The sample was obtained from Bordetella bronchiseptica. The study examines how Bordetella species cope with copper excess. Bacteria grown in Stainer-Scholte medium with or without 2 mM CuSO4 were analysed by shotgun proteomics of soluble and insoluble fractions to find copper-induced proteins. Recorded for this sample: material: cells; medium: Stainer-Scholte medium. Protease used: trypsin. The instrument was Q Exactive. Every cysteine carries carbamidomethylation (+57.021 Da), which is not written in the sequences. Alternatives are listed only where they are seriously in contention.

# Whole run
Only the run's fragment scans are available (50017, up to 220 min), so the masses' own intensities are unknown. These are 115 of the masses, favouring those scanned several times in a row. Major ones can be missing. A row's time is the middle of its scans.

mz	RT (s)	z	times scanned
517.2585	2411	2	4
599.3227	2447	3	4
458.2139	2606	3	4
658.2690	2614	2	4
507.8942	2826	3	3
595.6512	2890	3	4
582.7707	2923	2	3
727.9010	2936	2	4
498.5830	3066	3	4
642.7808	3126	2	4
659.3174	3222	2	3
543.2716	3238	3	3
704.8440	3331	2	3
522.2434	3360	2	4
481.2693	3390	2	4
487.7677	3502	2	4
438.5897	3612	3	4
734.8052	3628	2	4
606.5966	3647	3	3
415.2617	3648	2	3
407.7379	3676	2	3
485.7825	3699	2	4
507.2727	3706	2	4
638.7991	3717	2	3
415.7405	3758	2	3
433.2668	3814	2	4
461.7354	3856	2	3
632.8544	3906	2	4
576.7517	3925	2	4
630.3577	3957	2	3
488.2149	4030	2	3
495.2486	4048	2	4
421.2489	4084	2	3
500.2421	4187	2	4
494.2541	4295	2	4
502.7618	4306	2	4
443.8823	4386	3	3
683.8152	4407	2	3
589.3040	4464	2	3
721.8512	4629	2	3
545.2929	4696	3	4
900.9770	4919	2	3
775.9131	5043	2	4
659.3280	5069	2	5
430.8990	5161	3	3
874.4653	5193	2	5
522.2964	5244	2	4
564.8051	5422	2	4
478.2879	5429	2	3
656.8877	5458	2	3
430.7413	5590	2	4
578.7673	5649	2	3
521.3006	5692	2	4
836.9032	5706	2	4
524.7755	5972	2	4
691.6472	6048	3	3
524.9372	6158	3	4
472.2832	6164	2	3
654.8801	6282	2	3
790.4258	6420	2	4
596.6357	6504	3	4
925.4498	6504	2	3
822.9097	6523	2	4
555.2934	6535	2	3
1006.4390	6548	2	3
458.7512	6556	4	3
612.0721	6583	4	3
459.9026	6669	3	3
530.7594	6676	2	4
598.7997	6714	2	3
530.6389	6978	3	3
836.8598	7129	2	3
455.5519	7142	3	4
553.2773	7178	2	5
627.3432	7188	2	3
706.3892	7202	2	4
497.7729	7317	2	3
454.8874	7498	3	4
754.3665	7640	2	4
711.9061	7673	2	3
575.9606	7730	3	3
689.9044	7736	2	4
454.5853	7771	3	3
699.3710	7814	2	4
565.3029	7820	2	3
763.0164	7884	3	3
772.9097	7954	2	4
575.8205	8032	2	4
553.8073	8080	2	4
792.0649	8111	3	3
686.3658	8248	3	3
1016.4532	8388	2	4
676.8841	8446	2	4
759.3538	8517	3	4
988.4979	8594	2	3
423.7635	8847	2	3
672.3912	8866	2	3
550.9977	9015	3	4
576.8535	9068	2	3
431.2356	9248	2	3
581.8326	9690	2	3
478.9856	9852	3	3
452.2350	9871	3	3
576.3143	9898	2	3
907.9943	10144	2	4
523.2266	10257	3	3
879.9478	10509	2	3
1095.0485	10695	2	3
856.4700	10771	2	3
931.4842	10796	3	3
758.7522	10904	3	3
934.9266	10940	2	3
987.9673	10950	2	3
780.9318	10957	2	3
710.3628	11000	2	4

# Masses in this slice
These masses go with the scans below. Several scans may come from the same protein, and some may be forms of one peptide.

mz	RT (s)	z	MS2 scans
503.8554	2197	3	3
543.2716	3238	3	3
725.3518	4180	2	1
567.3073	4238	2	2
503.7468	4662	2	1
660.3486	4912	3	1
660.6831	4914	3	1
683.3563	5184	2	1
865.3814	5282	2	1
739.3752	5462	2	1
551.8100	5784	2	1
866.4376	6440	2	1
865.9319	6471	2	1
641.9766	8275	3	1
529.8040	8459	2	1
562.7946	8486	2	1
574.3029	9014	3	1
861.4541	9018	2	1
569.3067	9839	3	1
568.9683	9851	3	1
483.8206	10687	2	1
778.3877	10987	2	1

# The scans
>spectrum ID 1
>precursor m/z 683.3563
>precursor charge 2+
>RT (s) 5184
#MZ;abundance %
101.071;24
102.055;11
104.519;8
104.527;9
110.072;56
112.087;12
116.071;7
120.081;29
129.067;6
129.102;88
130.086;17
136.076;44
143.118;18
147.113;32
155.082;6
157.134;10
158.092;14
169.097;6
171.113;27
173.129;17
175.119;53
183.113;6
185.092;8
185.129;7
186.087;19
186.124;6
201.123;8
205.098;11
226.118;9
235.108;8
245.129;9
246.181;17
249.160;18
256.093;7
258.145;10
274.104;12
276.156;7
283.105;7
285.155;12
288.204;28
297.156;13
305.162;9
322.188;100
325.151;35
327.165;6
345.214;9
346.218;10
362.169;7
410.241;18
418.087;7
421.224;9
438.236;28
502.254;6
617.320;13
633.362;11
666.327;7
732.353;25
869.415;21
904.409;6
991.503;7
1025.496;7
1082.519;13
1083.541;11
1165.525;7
What it could be:
- VALGGVHDEAEIR	very strong
Identified fragments:
- 110.072: imm. H
- 175.119: y_1
- 288.204: y_2
- 171.113: b_2
- 732.353: y_6
- 869.415: y_7
- 143.118: a_2
- 158.092: y_1-NH3
- 617.320: y_5
- 1082.519: y_10
- 112.087: imm. R-NH3
- 102.055: imm. E
- 1025.496: y_9

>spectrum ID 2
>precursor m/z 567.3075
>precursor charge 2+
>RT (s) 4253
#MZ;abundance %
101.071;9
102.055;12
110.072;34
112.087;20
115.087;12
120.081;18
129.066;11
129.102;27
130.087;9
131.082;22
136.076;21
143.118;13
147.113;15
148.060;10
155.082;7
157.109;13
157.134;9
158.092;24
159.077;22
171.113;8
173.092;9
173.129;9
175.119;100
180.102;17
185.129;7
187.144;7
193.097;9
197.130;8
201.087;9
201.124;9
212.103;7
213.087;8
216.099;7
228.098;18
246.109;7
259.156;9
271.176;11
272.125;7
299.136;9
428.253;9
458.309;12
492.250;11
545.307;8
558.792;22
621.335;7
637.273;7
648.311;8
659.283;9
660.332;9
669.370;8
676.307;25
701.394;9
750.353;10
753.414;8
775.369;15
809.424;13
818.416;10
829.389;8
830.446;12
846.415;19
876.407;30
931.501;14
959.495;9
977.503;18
What it could be:
- RFENEVALR	very strong
Identified fragments:
- 175.119: y_1
- 676.307: b_5
- 158.092: y_1-NH3
- 558.792: precursor-NH3++
- 112.087: imm. R-NH3
- 846.415: b_7
- 977.503: y_8
- 120.081: imm. F
- 775.369: b_6
- 931.501: a_8
- 157.109: y_1-H2O
- 102.055: imm. E
- 458.309: y_4
- 830.446: y_7
- 271.176: y_2-NH3
- 818.416: a_7
- 701.394: y_6
- 959.495: b_8
- 659.283: b_5-NH3
- 648.311: a_5
- 829.389: b_7-NH3

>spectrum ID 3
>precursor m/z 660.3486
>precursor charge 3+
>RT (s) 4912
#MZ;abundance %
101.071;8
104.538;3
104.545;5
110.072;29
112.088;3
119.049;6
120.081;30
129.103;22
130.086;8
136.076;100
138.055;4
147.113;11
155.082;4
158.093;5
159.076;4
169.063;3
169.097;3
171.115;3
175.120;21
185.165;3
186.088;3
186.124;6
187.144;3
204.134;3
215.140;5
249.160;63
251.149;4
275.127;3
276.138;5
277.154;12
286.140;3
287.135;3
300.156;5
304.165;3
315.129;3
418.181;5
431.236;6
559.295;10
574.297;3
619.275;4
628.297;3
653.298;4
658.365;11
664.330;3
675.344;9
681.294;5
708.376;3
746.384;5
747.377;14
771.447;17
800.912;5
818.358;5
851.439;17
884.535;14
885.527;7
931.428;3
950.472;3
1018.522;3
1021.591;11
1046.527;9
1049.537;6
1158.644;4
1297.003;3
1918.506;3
What it could be:
- YITGQEGAHHLLVQGQAR at M+1	very strong
Identified fragments:
- 136.076: imm. Y
- 249.160: a_2
- 110.072: imm. H
- 175.120: y_1
- 771.447: y_7
- 851.439: y_16++
- 884.535: y_8
- 277.154: b_2
- 658.365: y_6
- 1021.591: y_9
- 559.295: y_5
- 101.071: imm. Q
- 431.236: y_4
- 158.093: y_1-NH3
- 800.912: y_15++
- 215.140: internal-IT
- 1158.644: y_10
- 251.149: internal-HL
- 159.076: internal-TG
- 186.088: internal-GQ
- 287.135: internal-TGQ
- 112.088: imm. R-NH3
- 187.144: internal-IT-CO
- 275.127: internal-HH
- 315.129: internal-GQE
- 708.376: y_13++

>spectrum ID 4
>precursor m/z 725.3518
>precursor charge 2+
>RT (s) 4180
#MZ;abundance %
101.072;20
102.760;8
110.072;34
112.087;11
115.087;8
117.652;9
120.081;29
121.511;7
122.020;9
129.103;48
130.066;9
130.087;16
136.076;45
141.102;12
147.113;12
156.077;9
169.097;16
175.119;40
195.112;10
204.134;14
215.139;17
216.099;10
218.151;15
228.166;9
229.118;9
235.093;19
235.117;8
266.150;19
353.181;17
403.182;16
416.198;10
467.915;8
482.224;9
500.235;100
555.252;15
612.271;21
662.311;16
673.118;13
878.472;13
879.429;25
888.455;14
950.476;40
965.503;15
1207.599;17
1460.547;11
What it could be:
- TGASHTGPAVAPPASE	strong
Identified fragments:
- 500.235: y_5
- 950.476: b_11
- 110.072: imm. H
- 879.429: b_10
- 612.271: b_7
- 266.150: internal-APP
- 235.093: y_2
- 353.181: internal-PPAS
- 403.182: y_4
- 555.252: b_6
- 216.099: internal-GAS
- 482.224: y_5-H2O

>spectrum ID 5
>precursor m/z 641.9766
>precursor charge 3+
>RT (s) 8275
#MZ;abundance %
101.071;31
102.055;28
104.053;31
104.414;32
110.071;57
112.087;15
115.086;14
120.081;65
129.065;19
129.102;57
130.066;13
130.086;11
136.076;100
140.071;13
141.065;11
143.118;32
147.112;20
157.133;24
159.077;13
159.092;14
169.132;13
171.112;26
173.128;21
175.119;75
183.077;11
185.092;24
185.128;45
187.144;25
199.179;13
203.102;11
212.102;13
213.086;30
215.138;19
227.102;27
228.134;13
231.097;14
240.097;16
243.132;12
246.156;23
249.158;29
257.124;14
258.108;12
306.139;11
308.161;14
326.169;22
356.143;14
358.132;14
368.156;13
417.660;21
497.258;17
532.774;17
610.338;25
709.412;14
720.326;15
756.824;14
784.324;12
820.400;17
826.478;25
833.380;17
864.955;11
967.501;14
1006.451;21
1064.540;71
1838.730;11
What it could be:
- ETIEQAGMPEEVLNHAR	very strong
Identified fragments:
- 175.119: y_1
- 1064.540: y_9
- 110.071: imm. H
- 101.071: imm. Q
- 104.053: imm. M
- 213.086: b_2-H2O
- 102.055: a_1
- 610.338: y_5
- 246.156: y_2
- 326.169: b_3-H2O
- 532.774: y_9++
- 497.258: y_4
- 112.087: imm. R-NH3
- 967.501: y_8
- 356.143: internal-PEE
- 709.412: y_6
- 257.124: internal-QAG
- 231.097: b_2
- 203.102: a_2

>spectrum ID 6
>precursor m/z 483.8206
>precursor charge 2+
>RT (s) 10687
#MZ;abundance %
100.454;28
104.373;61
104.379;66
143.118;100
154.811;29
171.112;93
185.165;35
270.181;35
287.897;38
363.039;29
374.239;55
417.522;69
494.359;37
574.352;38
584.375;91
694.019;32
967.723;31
What it could be:
- GLVLPIGGIK	strong
Identified fragments:
- 143.118: a_2
- 171.112: b_2
- 584.375: y_6
- 374.239: y_4
- 270.181: b_3

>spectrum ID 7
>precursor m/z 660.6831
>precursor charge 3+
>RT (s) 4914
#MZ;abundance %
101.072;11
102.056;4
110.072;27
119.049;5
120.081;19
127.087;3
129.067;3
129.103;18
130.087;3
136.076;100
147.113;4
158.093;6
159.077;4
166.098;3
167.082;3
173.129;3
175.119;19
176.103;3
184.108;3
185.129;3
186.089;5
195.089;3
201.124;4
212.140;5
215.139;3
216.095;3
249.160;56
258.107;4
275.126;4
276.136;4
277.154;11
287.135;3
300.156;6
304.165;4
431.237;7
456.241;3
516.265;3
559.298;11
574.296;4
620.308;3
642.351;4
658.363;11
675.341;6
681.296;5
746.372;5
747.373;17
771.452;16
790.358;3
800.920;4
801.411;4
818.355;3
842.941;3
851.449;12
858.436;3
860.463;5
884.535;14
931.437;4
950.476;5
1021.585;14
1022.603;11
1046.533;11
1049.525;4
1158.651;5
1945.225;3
What it could be:
- YITGQEGAHHLLVQGQAR at M+2	very strong
Identified fragments:
- 136.076: imm. Y
- 249.160: a_2
- 110.072: imm. H
- 175.119: y_1
- 771.452: y_7
- 884.535: y_8
- 1021.585: y_9
- 851.449: y_16++
- 658.363: y_6
- 101.072: imm. Q
- 559.298: y_5
- 277.154: b_2
- 431.237: y_4
- 158.093: y_1-NH3
- 186.089: internal-GQ
- 1158.651: y_10
- 800.920: y_15++
- 275.126: internal-HH
- 159.077: internal-TG
- 102.056: imm. E
- 258.107: internal-QE
- 858.436: b_16-NH3++
- 842.941: y_16-NH3++
- 287.135: internal-TGQ
- 129.067: internal-GA
- 215.139: internal-IT

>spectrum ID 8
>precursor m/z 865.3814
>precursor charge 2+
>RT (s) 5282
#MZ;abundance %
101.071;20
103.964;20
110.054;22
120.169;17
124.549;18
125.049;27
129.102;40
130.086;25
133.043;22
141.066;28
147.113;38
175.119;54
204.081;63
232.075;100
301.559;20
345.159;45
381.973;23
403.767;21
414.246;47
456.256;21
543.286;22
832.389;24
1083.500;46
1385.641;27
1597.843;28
What it could be:
- CALGDEPQAEDEPAAR at M+1	strong
Identified fragments:
- 232.075: b_2
- 204.081: a_2
- 175.119: y_1
- 414.246: y_4
- 1083.500: y_10
- 345.159: b_3
- 543.286: y_5
- 133.043: a_1
- 101.071: imm. Q

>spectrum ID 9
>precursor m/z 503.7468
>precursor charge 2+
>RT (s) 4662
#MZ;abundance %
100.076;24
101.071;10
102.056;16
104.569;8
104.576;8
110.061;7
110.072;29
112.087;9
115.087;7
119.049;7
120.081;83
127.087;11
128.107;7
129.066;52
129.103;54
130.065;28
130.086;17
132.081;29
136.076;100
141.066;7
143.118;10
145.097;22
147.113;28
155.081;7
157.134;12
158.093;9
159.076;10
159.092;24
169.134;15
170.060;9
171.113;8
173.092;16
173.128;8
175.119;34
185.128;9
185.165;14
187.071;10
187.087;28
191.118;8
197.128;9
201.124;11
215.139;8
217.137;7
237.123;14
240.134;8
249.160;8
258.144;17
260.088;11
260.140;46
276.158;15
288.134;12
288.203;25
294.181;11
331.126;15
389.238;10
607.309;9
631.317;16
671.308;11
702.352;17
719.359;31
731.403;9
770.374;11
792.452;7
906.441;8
What it could be:
- TWSGDALEK	very strong
Identified fragments:
- 129.103: y_1-H2O
- 260.140: a_2
- 719.359: y_7
- 147.113: y_1
- 159.092: imm. W
- 130.086: y_1-NH3
- 258.144: y_2-H2O
- 102.056: imm. E
- 276.158: y_2
- 288.134: b_2
- 389.238: y_3

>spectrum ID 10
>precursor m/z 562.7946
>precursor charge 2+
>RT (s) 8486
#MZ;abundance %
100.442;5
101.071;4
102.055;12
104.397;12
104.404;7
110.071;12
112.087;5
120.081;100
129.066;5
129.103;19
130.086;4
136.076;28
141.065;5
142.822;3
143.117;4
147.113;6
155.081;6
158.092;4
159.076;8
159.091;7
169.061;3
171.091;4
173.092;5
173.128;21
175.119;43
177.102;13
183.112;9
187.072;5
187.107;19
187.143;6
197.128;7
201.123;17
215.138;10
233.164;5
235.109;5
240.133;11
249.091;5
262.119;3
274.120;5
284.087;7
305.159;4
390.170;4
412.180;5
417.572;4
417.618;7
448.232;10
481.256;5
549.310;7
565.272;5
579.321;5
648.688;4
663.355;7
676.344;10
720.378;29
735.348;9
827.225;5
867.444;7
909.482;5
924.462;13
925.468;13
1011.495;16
What it could be:
- LSGFGNFQVR	very strong
Identified fragments:
- 120.081: imm. F
- 175.119: y_1
- 720.378: y_6
- 173.128: a_2
- 201.123: b_2
- 1011.495: y_9
- 925.468: y_8 isotope
- 924.462: y_8
- 240.133: b_3-H2O
- 183.112: b_2-H2O
- 663.355: y_5
- 549.310: y_4
- 867.444: y_7
- 112.087: imm. R-NH3
- 101.071: imm. Q
- 158.092: y_1-NH3
- 262.119: internal-NF

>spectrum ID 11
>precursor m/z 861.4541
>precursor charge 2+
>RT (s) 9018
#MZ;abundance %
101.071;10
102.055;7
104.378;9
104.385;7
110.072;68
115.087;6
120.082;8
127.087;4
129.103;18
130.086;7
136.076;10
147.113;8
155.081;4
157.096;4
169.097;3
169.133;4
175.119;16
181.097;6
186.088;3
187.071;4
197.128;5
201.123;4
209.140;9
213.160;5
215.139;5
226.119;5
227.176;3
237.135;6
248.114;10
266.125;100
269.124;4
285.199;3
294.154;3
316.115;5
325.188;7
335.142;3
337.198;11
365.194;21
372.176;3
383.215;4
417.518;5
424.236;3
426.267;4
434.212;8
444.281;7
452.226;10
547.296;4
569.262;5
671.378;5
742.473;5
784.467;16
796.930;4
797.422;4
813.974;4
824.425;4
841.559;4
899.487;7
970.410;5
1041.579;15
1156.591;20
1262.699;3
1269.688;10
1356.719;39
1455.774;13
What it could be:
- AGHVSIDAADLGATLGPR at M+1	very strong
Identified fragments:
- 266.125: b_3
- 110.072: imm. H
- 1356.719: y_14
- 365.194: b_4
- 1156.591: y_12
- 175.119: y_1
- 784.467: y_8
- 1041.579: y_11
- 1455.774: y_15
- 337.198: a_4
- 101.071: a_2
- 452.226: b_5
- 248.114: b_3-H2O
- 1269.688: y_13
- 209.140: internal-HV-CO
- 434.212: b_5-H2O
- 899.487: y_9
- 237.135: internal-HV
- 671.378: y_7
- 197.128: internal-TL-H2O
- 215.139: internal-TL
- 187.071: internal-DA
- 547.296: b_6-H2O
- 155.081: internal-GP
- 201.123: internal-SI
- 127.087: internal-GP-CO
- 796.930: y_16++

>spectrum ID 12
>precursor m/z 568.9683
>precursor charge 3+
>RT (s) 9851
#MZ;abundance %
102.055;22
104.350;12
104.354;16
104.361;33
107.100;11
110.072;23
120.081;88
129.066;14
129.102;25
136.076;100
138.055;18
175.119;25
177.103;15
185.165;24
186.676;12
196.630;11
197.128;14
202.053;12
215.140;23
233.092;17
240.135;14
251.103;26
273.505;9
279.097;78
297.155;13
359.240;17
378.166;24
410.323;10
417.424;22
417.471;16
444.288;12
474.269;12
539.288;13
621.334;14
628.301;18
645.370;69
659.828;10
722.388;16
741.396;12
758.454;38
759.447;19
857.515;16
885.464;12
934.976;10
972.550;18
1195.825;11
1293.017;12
What it could be:
- AGQKQDILETFDLAR	very strong
Identified fragments:
- 120.081: imm. F
- 175.119: y_1
- 378.166: internal-ETF
- 102.055: imm. E
- 628.301: b_6
- 359.240: y_3
- 722.388: y_6
- 129.066: b_2
- 621.334: y_5
- 741.396: b_7
- 474.269: y_4

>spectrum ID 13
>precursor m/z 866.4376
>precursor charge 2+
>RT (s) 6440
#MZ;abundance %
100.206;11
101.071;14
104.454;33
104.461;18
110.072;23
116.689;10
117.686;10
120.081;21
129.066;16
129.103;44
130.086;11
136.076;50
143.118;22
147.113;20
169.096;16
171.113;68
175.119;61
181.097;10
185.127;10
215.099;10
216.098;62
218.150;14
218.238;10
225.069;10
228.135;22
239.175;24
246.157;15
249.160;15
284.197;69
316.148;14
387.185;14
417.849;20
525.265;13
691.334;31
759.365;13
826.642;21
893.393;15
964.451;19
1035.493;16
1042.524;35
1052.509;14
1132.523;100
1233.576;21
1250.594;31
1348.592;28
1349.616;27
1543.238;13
What it could be:
- VALVDTPAASDSQTEAR at M+1	very strong
Identified fragments:
- 1132.523: y_11
- 284.197: b_3
- 171.113: b_2
- 175.119: y_1
- 691.334: y_6
- 1348.592: y_13
- 143.118: a_2
- 1233.576: y_12
- 964.451: y_9
- 246.157: y_2
- 893.393: y_8
- 316.148: internal-VDT
- 101.071: imm. Q

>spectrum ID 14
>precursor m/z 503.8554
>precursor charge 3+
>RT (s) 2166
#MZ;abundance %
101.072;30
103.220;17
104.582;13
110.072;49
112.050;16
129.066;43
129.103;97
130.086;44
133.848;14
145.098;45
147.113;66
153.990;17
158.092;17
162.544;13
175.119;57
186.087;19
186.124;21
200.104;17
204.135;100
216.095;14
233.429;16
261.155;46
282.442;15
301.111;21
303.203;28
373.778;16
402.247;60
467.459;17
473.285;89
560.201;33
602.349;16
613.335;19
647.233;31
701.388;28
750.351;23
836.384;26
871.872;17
What it could be: none found

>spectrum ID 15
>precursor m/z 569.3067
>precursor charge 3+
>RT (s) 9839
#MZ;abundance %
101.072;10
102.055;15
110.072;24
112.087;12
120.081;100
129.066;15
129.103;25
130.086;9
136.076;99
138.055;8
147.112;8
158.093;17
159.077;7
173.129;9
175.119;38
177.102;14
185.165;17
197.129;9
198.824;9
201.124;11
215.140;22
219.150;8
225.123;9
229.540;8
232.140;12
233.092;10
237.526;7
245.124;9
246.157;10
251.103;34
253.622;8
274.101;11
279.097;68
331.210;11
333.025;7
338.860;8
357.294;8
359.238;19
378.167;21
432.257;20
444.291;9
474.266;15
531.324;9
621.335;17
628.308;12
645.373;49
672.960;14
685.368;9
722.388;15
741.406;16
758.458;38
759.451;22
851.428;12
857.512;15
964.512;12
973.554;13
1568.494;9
What it could be:
- AGQKQDILETFDLAR at M+1	very strong
Identified fragments:
- 120.081: imm. F
- 175.119: y_1
- 378.167: internal-ETF
- 359.238: y_3
- 621.335: y_5
- 158.093: y_1-NH3
- 102.055: imm. E
- 722.388: y_6
- 129.066: b_2
- 474.266: y_4
- 964.512: y_8
- 628.308: b_6
- 851.428: y_7
- 112.087: imm. R-NH3
- 101.072: a_2
- 246.157: y_2

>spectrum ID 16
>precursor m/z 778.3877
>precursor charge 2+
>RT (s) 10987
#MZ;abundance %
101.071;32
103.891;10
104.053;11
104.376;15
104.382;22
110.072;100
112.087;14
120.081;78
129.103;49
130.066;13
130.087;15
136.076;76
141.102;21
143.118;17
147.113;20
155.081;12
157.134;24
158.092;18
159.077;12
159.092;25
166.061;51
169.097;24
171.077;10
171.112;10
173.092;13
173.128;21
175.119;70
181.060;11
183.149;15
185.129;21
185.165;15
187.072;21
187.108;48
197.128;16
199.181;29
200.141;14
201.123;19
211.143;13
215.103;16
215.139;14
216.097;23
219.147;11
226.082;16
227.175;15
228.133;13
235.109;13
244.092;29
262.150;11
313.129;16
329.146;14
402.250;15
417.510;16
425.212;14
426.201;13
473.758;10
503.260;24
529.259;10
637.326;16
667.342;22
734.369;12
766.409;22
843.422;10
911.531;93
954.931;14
What it could be: unidentified

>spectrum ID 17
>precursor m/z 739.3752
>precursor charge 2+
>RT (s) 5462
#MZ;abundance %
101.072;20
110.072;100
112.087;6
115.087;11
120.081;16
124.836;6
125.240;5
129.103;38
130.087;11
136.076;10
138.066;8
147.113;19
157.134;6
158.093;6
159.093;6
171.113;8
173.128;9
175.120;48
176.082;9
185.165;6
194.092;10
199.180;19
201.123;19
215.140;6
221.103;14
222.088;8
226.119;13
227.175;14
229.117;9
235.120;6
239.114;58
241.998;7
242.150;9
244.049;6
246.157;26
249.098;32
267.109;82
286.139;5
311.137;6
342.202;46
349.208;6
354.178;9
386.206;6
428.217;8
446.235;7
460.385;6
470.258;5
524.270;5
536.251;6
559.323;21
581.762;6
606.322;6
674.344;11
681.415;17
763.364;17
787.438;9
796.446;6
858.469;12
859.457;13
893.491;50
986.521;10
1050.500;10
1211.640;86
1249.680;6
What it could be:
- HEPQQAIDLAEAR	very strong
Identified fragments:
- 110.072: imm. H
- 1211.640: y_11
- 267.109: b_2
- 239.114: a_2
- 175.120: y_1
- 249.098: b_2-H2O
- 246.157: y_2
- 559.323: y_5
- 101.072: imm. Q
- 201.123: internal-ID-CO
- 226.119: internal-PQ
- 858.469: y_8
- 674.344: y_6
- 986.521: y_9
- 354.178: internal-PQQ
- 787.438: y_7
- 229.117: internal-ID
- 428.217: internal-QAID
- 446.235: y_4
- 158.093: y_1-NH3
- 606.322: y_11++
- 112.087: imm. R-NH3
Probably co-isolated: ILDIQPDKLHQR (2+, m/z 738.42): b_2 227.175, b_3 342.202, y_5 681.415, y_6 796.446, y_7 893.491

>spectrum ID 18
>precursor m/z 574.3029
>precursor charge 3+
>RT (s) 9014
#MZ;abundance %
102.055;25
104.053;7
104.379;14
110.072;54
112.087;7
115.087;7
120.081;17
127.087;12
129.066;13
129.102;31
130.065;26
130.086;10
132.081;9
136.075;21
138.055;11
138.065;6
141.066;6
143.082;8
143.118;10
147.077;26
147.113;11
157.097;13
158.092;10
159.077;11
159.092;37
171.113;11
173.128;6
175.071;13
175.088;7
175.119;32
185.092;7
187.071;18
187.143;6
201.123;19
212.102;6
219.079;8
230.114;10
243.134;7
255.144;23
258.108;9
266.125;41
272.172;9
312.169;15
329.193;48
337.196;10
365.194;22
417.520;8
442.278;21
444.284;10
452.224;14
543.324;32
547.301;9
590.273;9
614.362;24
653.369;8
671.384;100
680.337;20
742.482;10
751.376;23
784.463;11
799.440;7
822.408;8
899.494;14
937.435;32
What it could be:
- AGHVSIDAADLGATLGPR	very strong
Identified fragments:
- 671.384: y_7
- 110.072: imm. H
- 329.193: y_3
- 266.125: b_3
- 175.119: y_1
- 937.435: b_10
- 543.324: y_5
- 614.362: y_6
- 255.144: y_2-NH3
- 751.376: b_8
- 365.194: b_4
- 442.278: y_4
- 680.337: b_7
- 201.123: internal-SI
- 187.071: internal-DA
- 312.169: y_3-NH3
- 452.224: b_5
- 899.494: y_9
- 129.066: b_2
- 784.463: y_8
- 171.113: internal-LG
- 159.077: internal-DA-CO
- 143.118: internal-LG-CO
- 230.114: internal-GAT
- 337.196: a_4
- 158.092: y_1-NH3
- 272.172: y_2
- 547.301: b_6-H2O
- 258.108: internal-DAA
- 653.369: y_7-H2O
- 143.082: internal-AA
- 822.408: b_9
- 115.087: internal-AA-CO
- 112.087: imm. R-NH3
- 212.102: internal-GAT-H2O
- 173.128: internal-SI-CO

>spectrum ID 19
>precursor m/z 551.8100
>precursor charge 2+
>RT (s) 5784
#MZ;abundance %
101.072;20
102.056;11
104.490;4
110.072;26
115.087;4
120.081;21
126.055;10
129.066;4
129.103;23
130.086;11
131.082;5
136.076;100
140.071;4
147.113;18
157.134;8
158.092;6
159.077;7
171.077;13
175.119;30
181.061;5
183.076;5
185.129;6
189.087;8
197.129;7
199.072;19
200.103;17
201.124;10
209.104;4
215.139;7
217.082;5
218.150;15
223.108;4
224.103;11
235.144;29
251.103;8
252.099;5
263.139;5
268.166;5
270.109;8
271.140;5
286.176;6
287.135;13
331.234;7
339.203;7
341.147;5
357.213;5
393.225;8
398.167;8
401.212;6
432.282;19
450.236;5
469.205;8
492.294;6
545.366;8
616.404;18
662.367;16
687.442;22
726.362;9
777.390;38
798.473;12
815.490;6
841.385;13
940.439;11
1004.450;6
What it could be:
- ESAQAALTLAK	very strong
Identified fragments:
- 129.103: y_1-H2O
- 687.442: y_7
- 101.072: imm. Q
- 199.072: b_2-H2O
- 432.282: y_4
- 616.404: y_6
- 147.113: y_1
- 218.150: y_2
- 287.135: internal-SAQ
- 798.473: y_8-NH3
- 102.056: a_1
- 130.086: y_1-NH3
- 201.124: y_2-NH3
- 189.087: a_2
- 398.167: b_4-H2O
- 545.366: y_5
- 270.109: b_3-H2O
- 469.205: b_5-H2O
- 331.234: y_3
- 286.176: internal-ALT
- 357.213: internal-AALT
- 271.140: internal-AQA
- 217.082: b_2
- 268.166: internal-ALT-H2O
Probably co-isolated: VYDSM[Oxidation]VAFR (2+, m/z 552.26): y_1 175.119, b_2 263.139, y_3 393.225, y_4 492.294, y_6 726.362, y_7 841.385, y_8 1004.450

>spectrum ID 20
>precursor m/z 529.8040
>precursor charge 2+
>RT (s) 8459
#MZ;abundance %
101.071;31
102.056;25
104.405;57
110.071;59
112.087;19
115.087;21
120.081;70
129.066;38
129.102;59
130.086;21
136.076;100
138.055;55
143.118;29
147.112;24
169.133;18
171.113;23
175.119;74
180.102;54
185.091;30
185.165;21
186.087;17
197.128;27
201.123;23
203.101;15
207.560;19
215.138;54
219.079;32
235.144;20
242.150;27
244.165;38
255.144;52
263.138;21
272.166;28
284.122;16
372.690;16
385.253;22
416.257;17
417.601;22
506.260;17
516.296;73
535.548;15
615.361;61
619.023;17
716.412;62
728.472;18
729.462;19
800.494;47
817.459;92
What it could be:
- AGITTVMLPR	very strong
Identified fragments:
- 817.459: y_7
- 175.119: y_1
- 516.296: y_4
- 716.412: y_6
- 615.361: y_5
- 255.144: y_2-NH3
- 129.066: b_2
- 101.071: a_2
- 272.166: y_2
- 242.150: b_3
- 385.253: y_3
- 112.087: imm. R-NH3

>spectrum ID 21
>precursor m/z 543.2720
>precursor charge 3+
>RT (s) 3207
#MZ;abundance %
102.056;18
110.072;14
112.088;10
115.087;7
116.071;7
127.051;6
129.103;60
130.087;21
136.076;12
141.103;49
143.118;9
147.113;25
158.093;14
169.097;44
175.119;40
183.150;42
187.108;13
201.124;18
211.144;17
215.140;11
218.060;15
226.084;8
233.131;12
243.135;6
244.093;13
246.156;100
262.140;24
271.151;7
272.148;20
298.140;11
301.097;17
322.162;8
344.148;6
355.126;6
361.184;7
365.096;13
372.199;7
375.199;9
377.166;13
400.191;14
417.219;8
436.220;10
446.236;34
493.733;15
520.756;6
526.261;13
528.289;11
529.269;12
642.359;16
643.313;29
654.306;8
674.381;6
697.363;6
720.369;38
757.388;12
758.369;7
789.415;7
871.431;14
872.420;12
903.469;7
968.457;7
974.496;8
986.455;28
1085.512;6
What it could be:
- RNEKDLDDVPAEAR	very strong
Identified fragments:
- 246.156: y_2
- 175.119: y_1
- 446.236: y_4
- 643.313: b_5
- 986.455: b_8
- 272.148: y_5++
- 102.056: imm. E
- 642.359: y_6
- 493.733: b_8++
- 871.431: b_7
- 400.191: b_3
- 158.093: y_1-NH3
- 526.261: y_5-NH3
- 872.420: y_8
- 757.388: y_7
- 528.289: b_4
- 298.140: internal-PAE
- 436.220: b_7++
- 112.088: imm. R-NH3
- 375.199: y_3
- 322.162: b_5++
- 968.457: b_8-H2O
- 271.151: b_2
- 372.199: a_3
- 1085.512: b_9
- 344.148: internal-DLD

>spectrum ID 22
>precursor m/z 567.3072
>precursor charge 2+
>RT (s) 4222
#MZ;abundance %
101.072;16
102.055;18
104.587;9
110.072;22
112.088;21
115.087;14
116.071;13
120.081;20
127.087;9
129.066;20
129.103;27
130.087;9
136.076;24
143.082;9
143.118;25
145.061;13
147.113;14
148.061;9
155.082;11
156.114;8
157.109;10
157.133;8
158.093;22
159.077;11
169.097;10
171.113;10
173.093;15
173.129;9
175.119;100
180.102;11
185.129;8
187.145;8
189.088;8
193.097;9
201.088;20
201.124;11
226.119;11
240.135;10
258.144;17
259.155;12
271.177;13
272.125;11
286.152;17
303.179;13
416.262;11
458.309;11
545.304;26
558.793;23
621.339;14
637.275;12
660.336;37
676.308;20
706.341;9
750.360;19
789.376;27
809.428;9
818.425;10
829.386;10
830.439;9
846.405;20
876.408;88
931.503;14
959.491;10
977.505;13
Same precursor as scan 2. The peaks in common include that scan's b_5, b_7, b_8, y_1, y_4, y_7 and y_8.
What it could be:
- RFENEVALR	very strong
Identified fragments:
- 175.119: y_1
- 558.793: precursor-NH3++
- 158.093: y_1-NH3
- 112.088: imm. R-NH3
- 676.308: b_5
- 120.081: imm. F
- 846.405: b_7
- 102.055: imm. E
- 931.503: a_8
- 977.505: y_8
- 271.177: y_2-NH3
- 458.309: y_4
- 157.109: y_1-H2O
- 829.386: b_7-NH3
- 959.491: b_8
- 830.439: y_7

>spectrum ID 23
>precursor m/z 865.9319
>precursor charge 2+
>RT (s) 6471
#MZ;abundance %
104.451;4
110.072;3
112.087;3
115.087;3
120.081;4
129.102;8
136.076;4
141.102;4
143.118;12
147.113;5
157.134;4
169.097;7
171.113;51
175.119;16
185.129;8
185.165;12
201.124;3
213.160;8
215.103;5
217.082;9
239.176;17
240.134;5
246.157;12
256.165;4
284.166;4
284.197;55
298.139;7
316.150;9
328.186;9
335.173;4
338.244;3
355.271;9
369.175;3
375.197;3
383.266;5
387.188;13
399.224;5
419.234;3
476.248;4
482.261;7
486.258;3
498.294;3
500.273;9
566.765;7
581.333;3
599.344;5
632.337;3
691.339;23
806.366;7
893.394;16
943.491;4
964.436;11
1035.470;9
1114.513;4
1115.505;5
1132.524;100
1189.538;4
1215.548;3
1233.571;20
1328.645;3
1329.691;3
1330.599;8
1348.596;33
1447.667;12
What it could be:
- VALVDTPAASDSQTEAR	very strong
Identified fragments:
- 1132.524: y_11
- 284.197: b_3
- 171.113: b_2
- 1348.596: y_13
- 691.339: y_6
- 1233.571: y_12
- 175.119: y_1
- 893.394: y_8
- 143.118: a_2
- 185.165: internal-LV-CO
- 246.157: y_2
- 1447.667: y_14
- 964.436: y_9
- 316.150: internal-VDT
- 355.271: a_4
- 328.186: internal-LVD
- 217.082: internal-DT
- 1035.470: y_10
- 185.129: internal-AL
- 213.160: internal-LV
- 1330.599: y_13-H2O
- 566.765: y_11++
- 298.139: internal-VDT-H2O
- 169.097: internal-PA
- 806.366: y_7
- 240.134: internal-PAA
- 383.266: b_4
- 215.103: internal-VD
- 399.224: internal-ALVD
- 599.344: b_6
- 1115.505: y_11-NH3
- 157.134: internal-AL-CO
- 141.102: internal-PA-CO
- 1114.513: y_11-H2O
- 476.248: y_4
- 375.197: y_3
- 498.294: b_5
- 112.087: imm. R-NH3
- 581.333: b_6-H2O

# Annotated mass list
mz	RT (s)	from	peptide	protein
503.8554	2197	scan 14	unknown	-
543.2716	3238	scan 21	RNEKDLDDVPAEAR	Lon protease (A0ABR4RBB9)
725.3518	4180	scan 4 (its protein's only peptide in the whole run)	TGASHTGPAVAPPASE	RND transporter, HAE1 family (A0ABR4RJ51) (rests on one peptide)
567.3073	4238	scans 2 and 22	RFENEVALR	Lon protease (A0ABR4RBB9)
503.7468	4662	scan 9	TWSGDALEK	Lon protease (A0ABR4RBB9)
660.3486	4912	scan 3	YITGQEGAHHLLVQGQAR at M+1	Lon protease (A0ABR4RBB9)
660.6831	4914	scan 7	YITGQEGAHHLLVQGQAR at M+2	Lon protease (A0ABR4RBB9)
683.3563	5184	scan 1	VALGGVHDEAEIR	Lon protease (A0ABR4RBB9)
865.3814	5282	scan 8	CALGDEPQAEDEPAAR at M+1	Lon protease (A0ABR4RBB9)
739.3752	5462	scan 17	HEPQQAIDLAEAR	Lon protease (A0ABR4RBB9)
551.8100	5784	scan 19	ESAQAALTLAK	Lon protease (A0ABR4RBB9)
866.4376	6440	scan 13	VALVDTPAASDSQTEAR at M+1	Lon protease (A0ABR4RBB9)
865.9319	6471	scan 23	VALVDTPAASDSQTEAR	Lon protease (A0ABR4RBB9)
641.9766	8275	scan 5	ETIEQAGMPEEVLNHAR	Lon protease (A0ABR4RBB9)
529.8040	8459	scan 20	AGITTVMLPR	Lon protease (A0ABR4RBB9)
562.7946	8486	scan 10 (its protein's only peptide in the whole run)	LSGFGNFQVR	ihfA (rests on one peptide)
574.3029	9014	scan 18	AGHVSIDAADLGATLGPR	Lon protease (A0ABR4RBB9)
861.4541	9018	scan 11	AGHVSIDAADLGATLGPR at M+1	Lon protease (A0ABR4RBB9)
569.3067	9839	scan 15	AGQKQDILETFDLAR at M+1	Lon protease (A0ABR4RBB9)
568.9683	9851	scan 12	AGQKQDILETFDLAR	Lon protease (A0ABR4RBB9)
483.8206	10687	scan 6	GLVLPIGGIK	Lon protease (A0ABR4RBB9)
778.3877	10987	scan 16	unknown	-

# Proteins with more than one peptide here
- Scans 1, 2, 3, 5, 6, 7, 8, 9, 11, 12, 13, 15, 17, 18, 19, 20, 21, 22 and 23: 14 peptides of Lon protease (lon_1, A0ABR4RBB9). These scans cover residues 81-98, 115-131, 178-192, 257-273, 306-318, 381-393, 567-593, 638-657, 707-716, 725-748 and 765-780 of its 783 residues.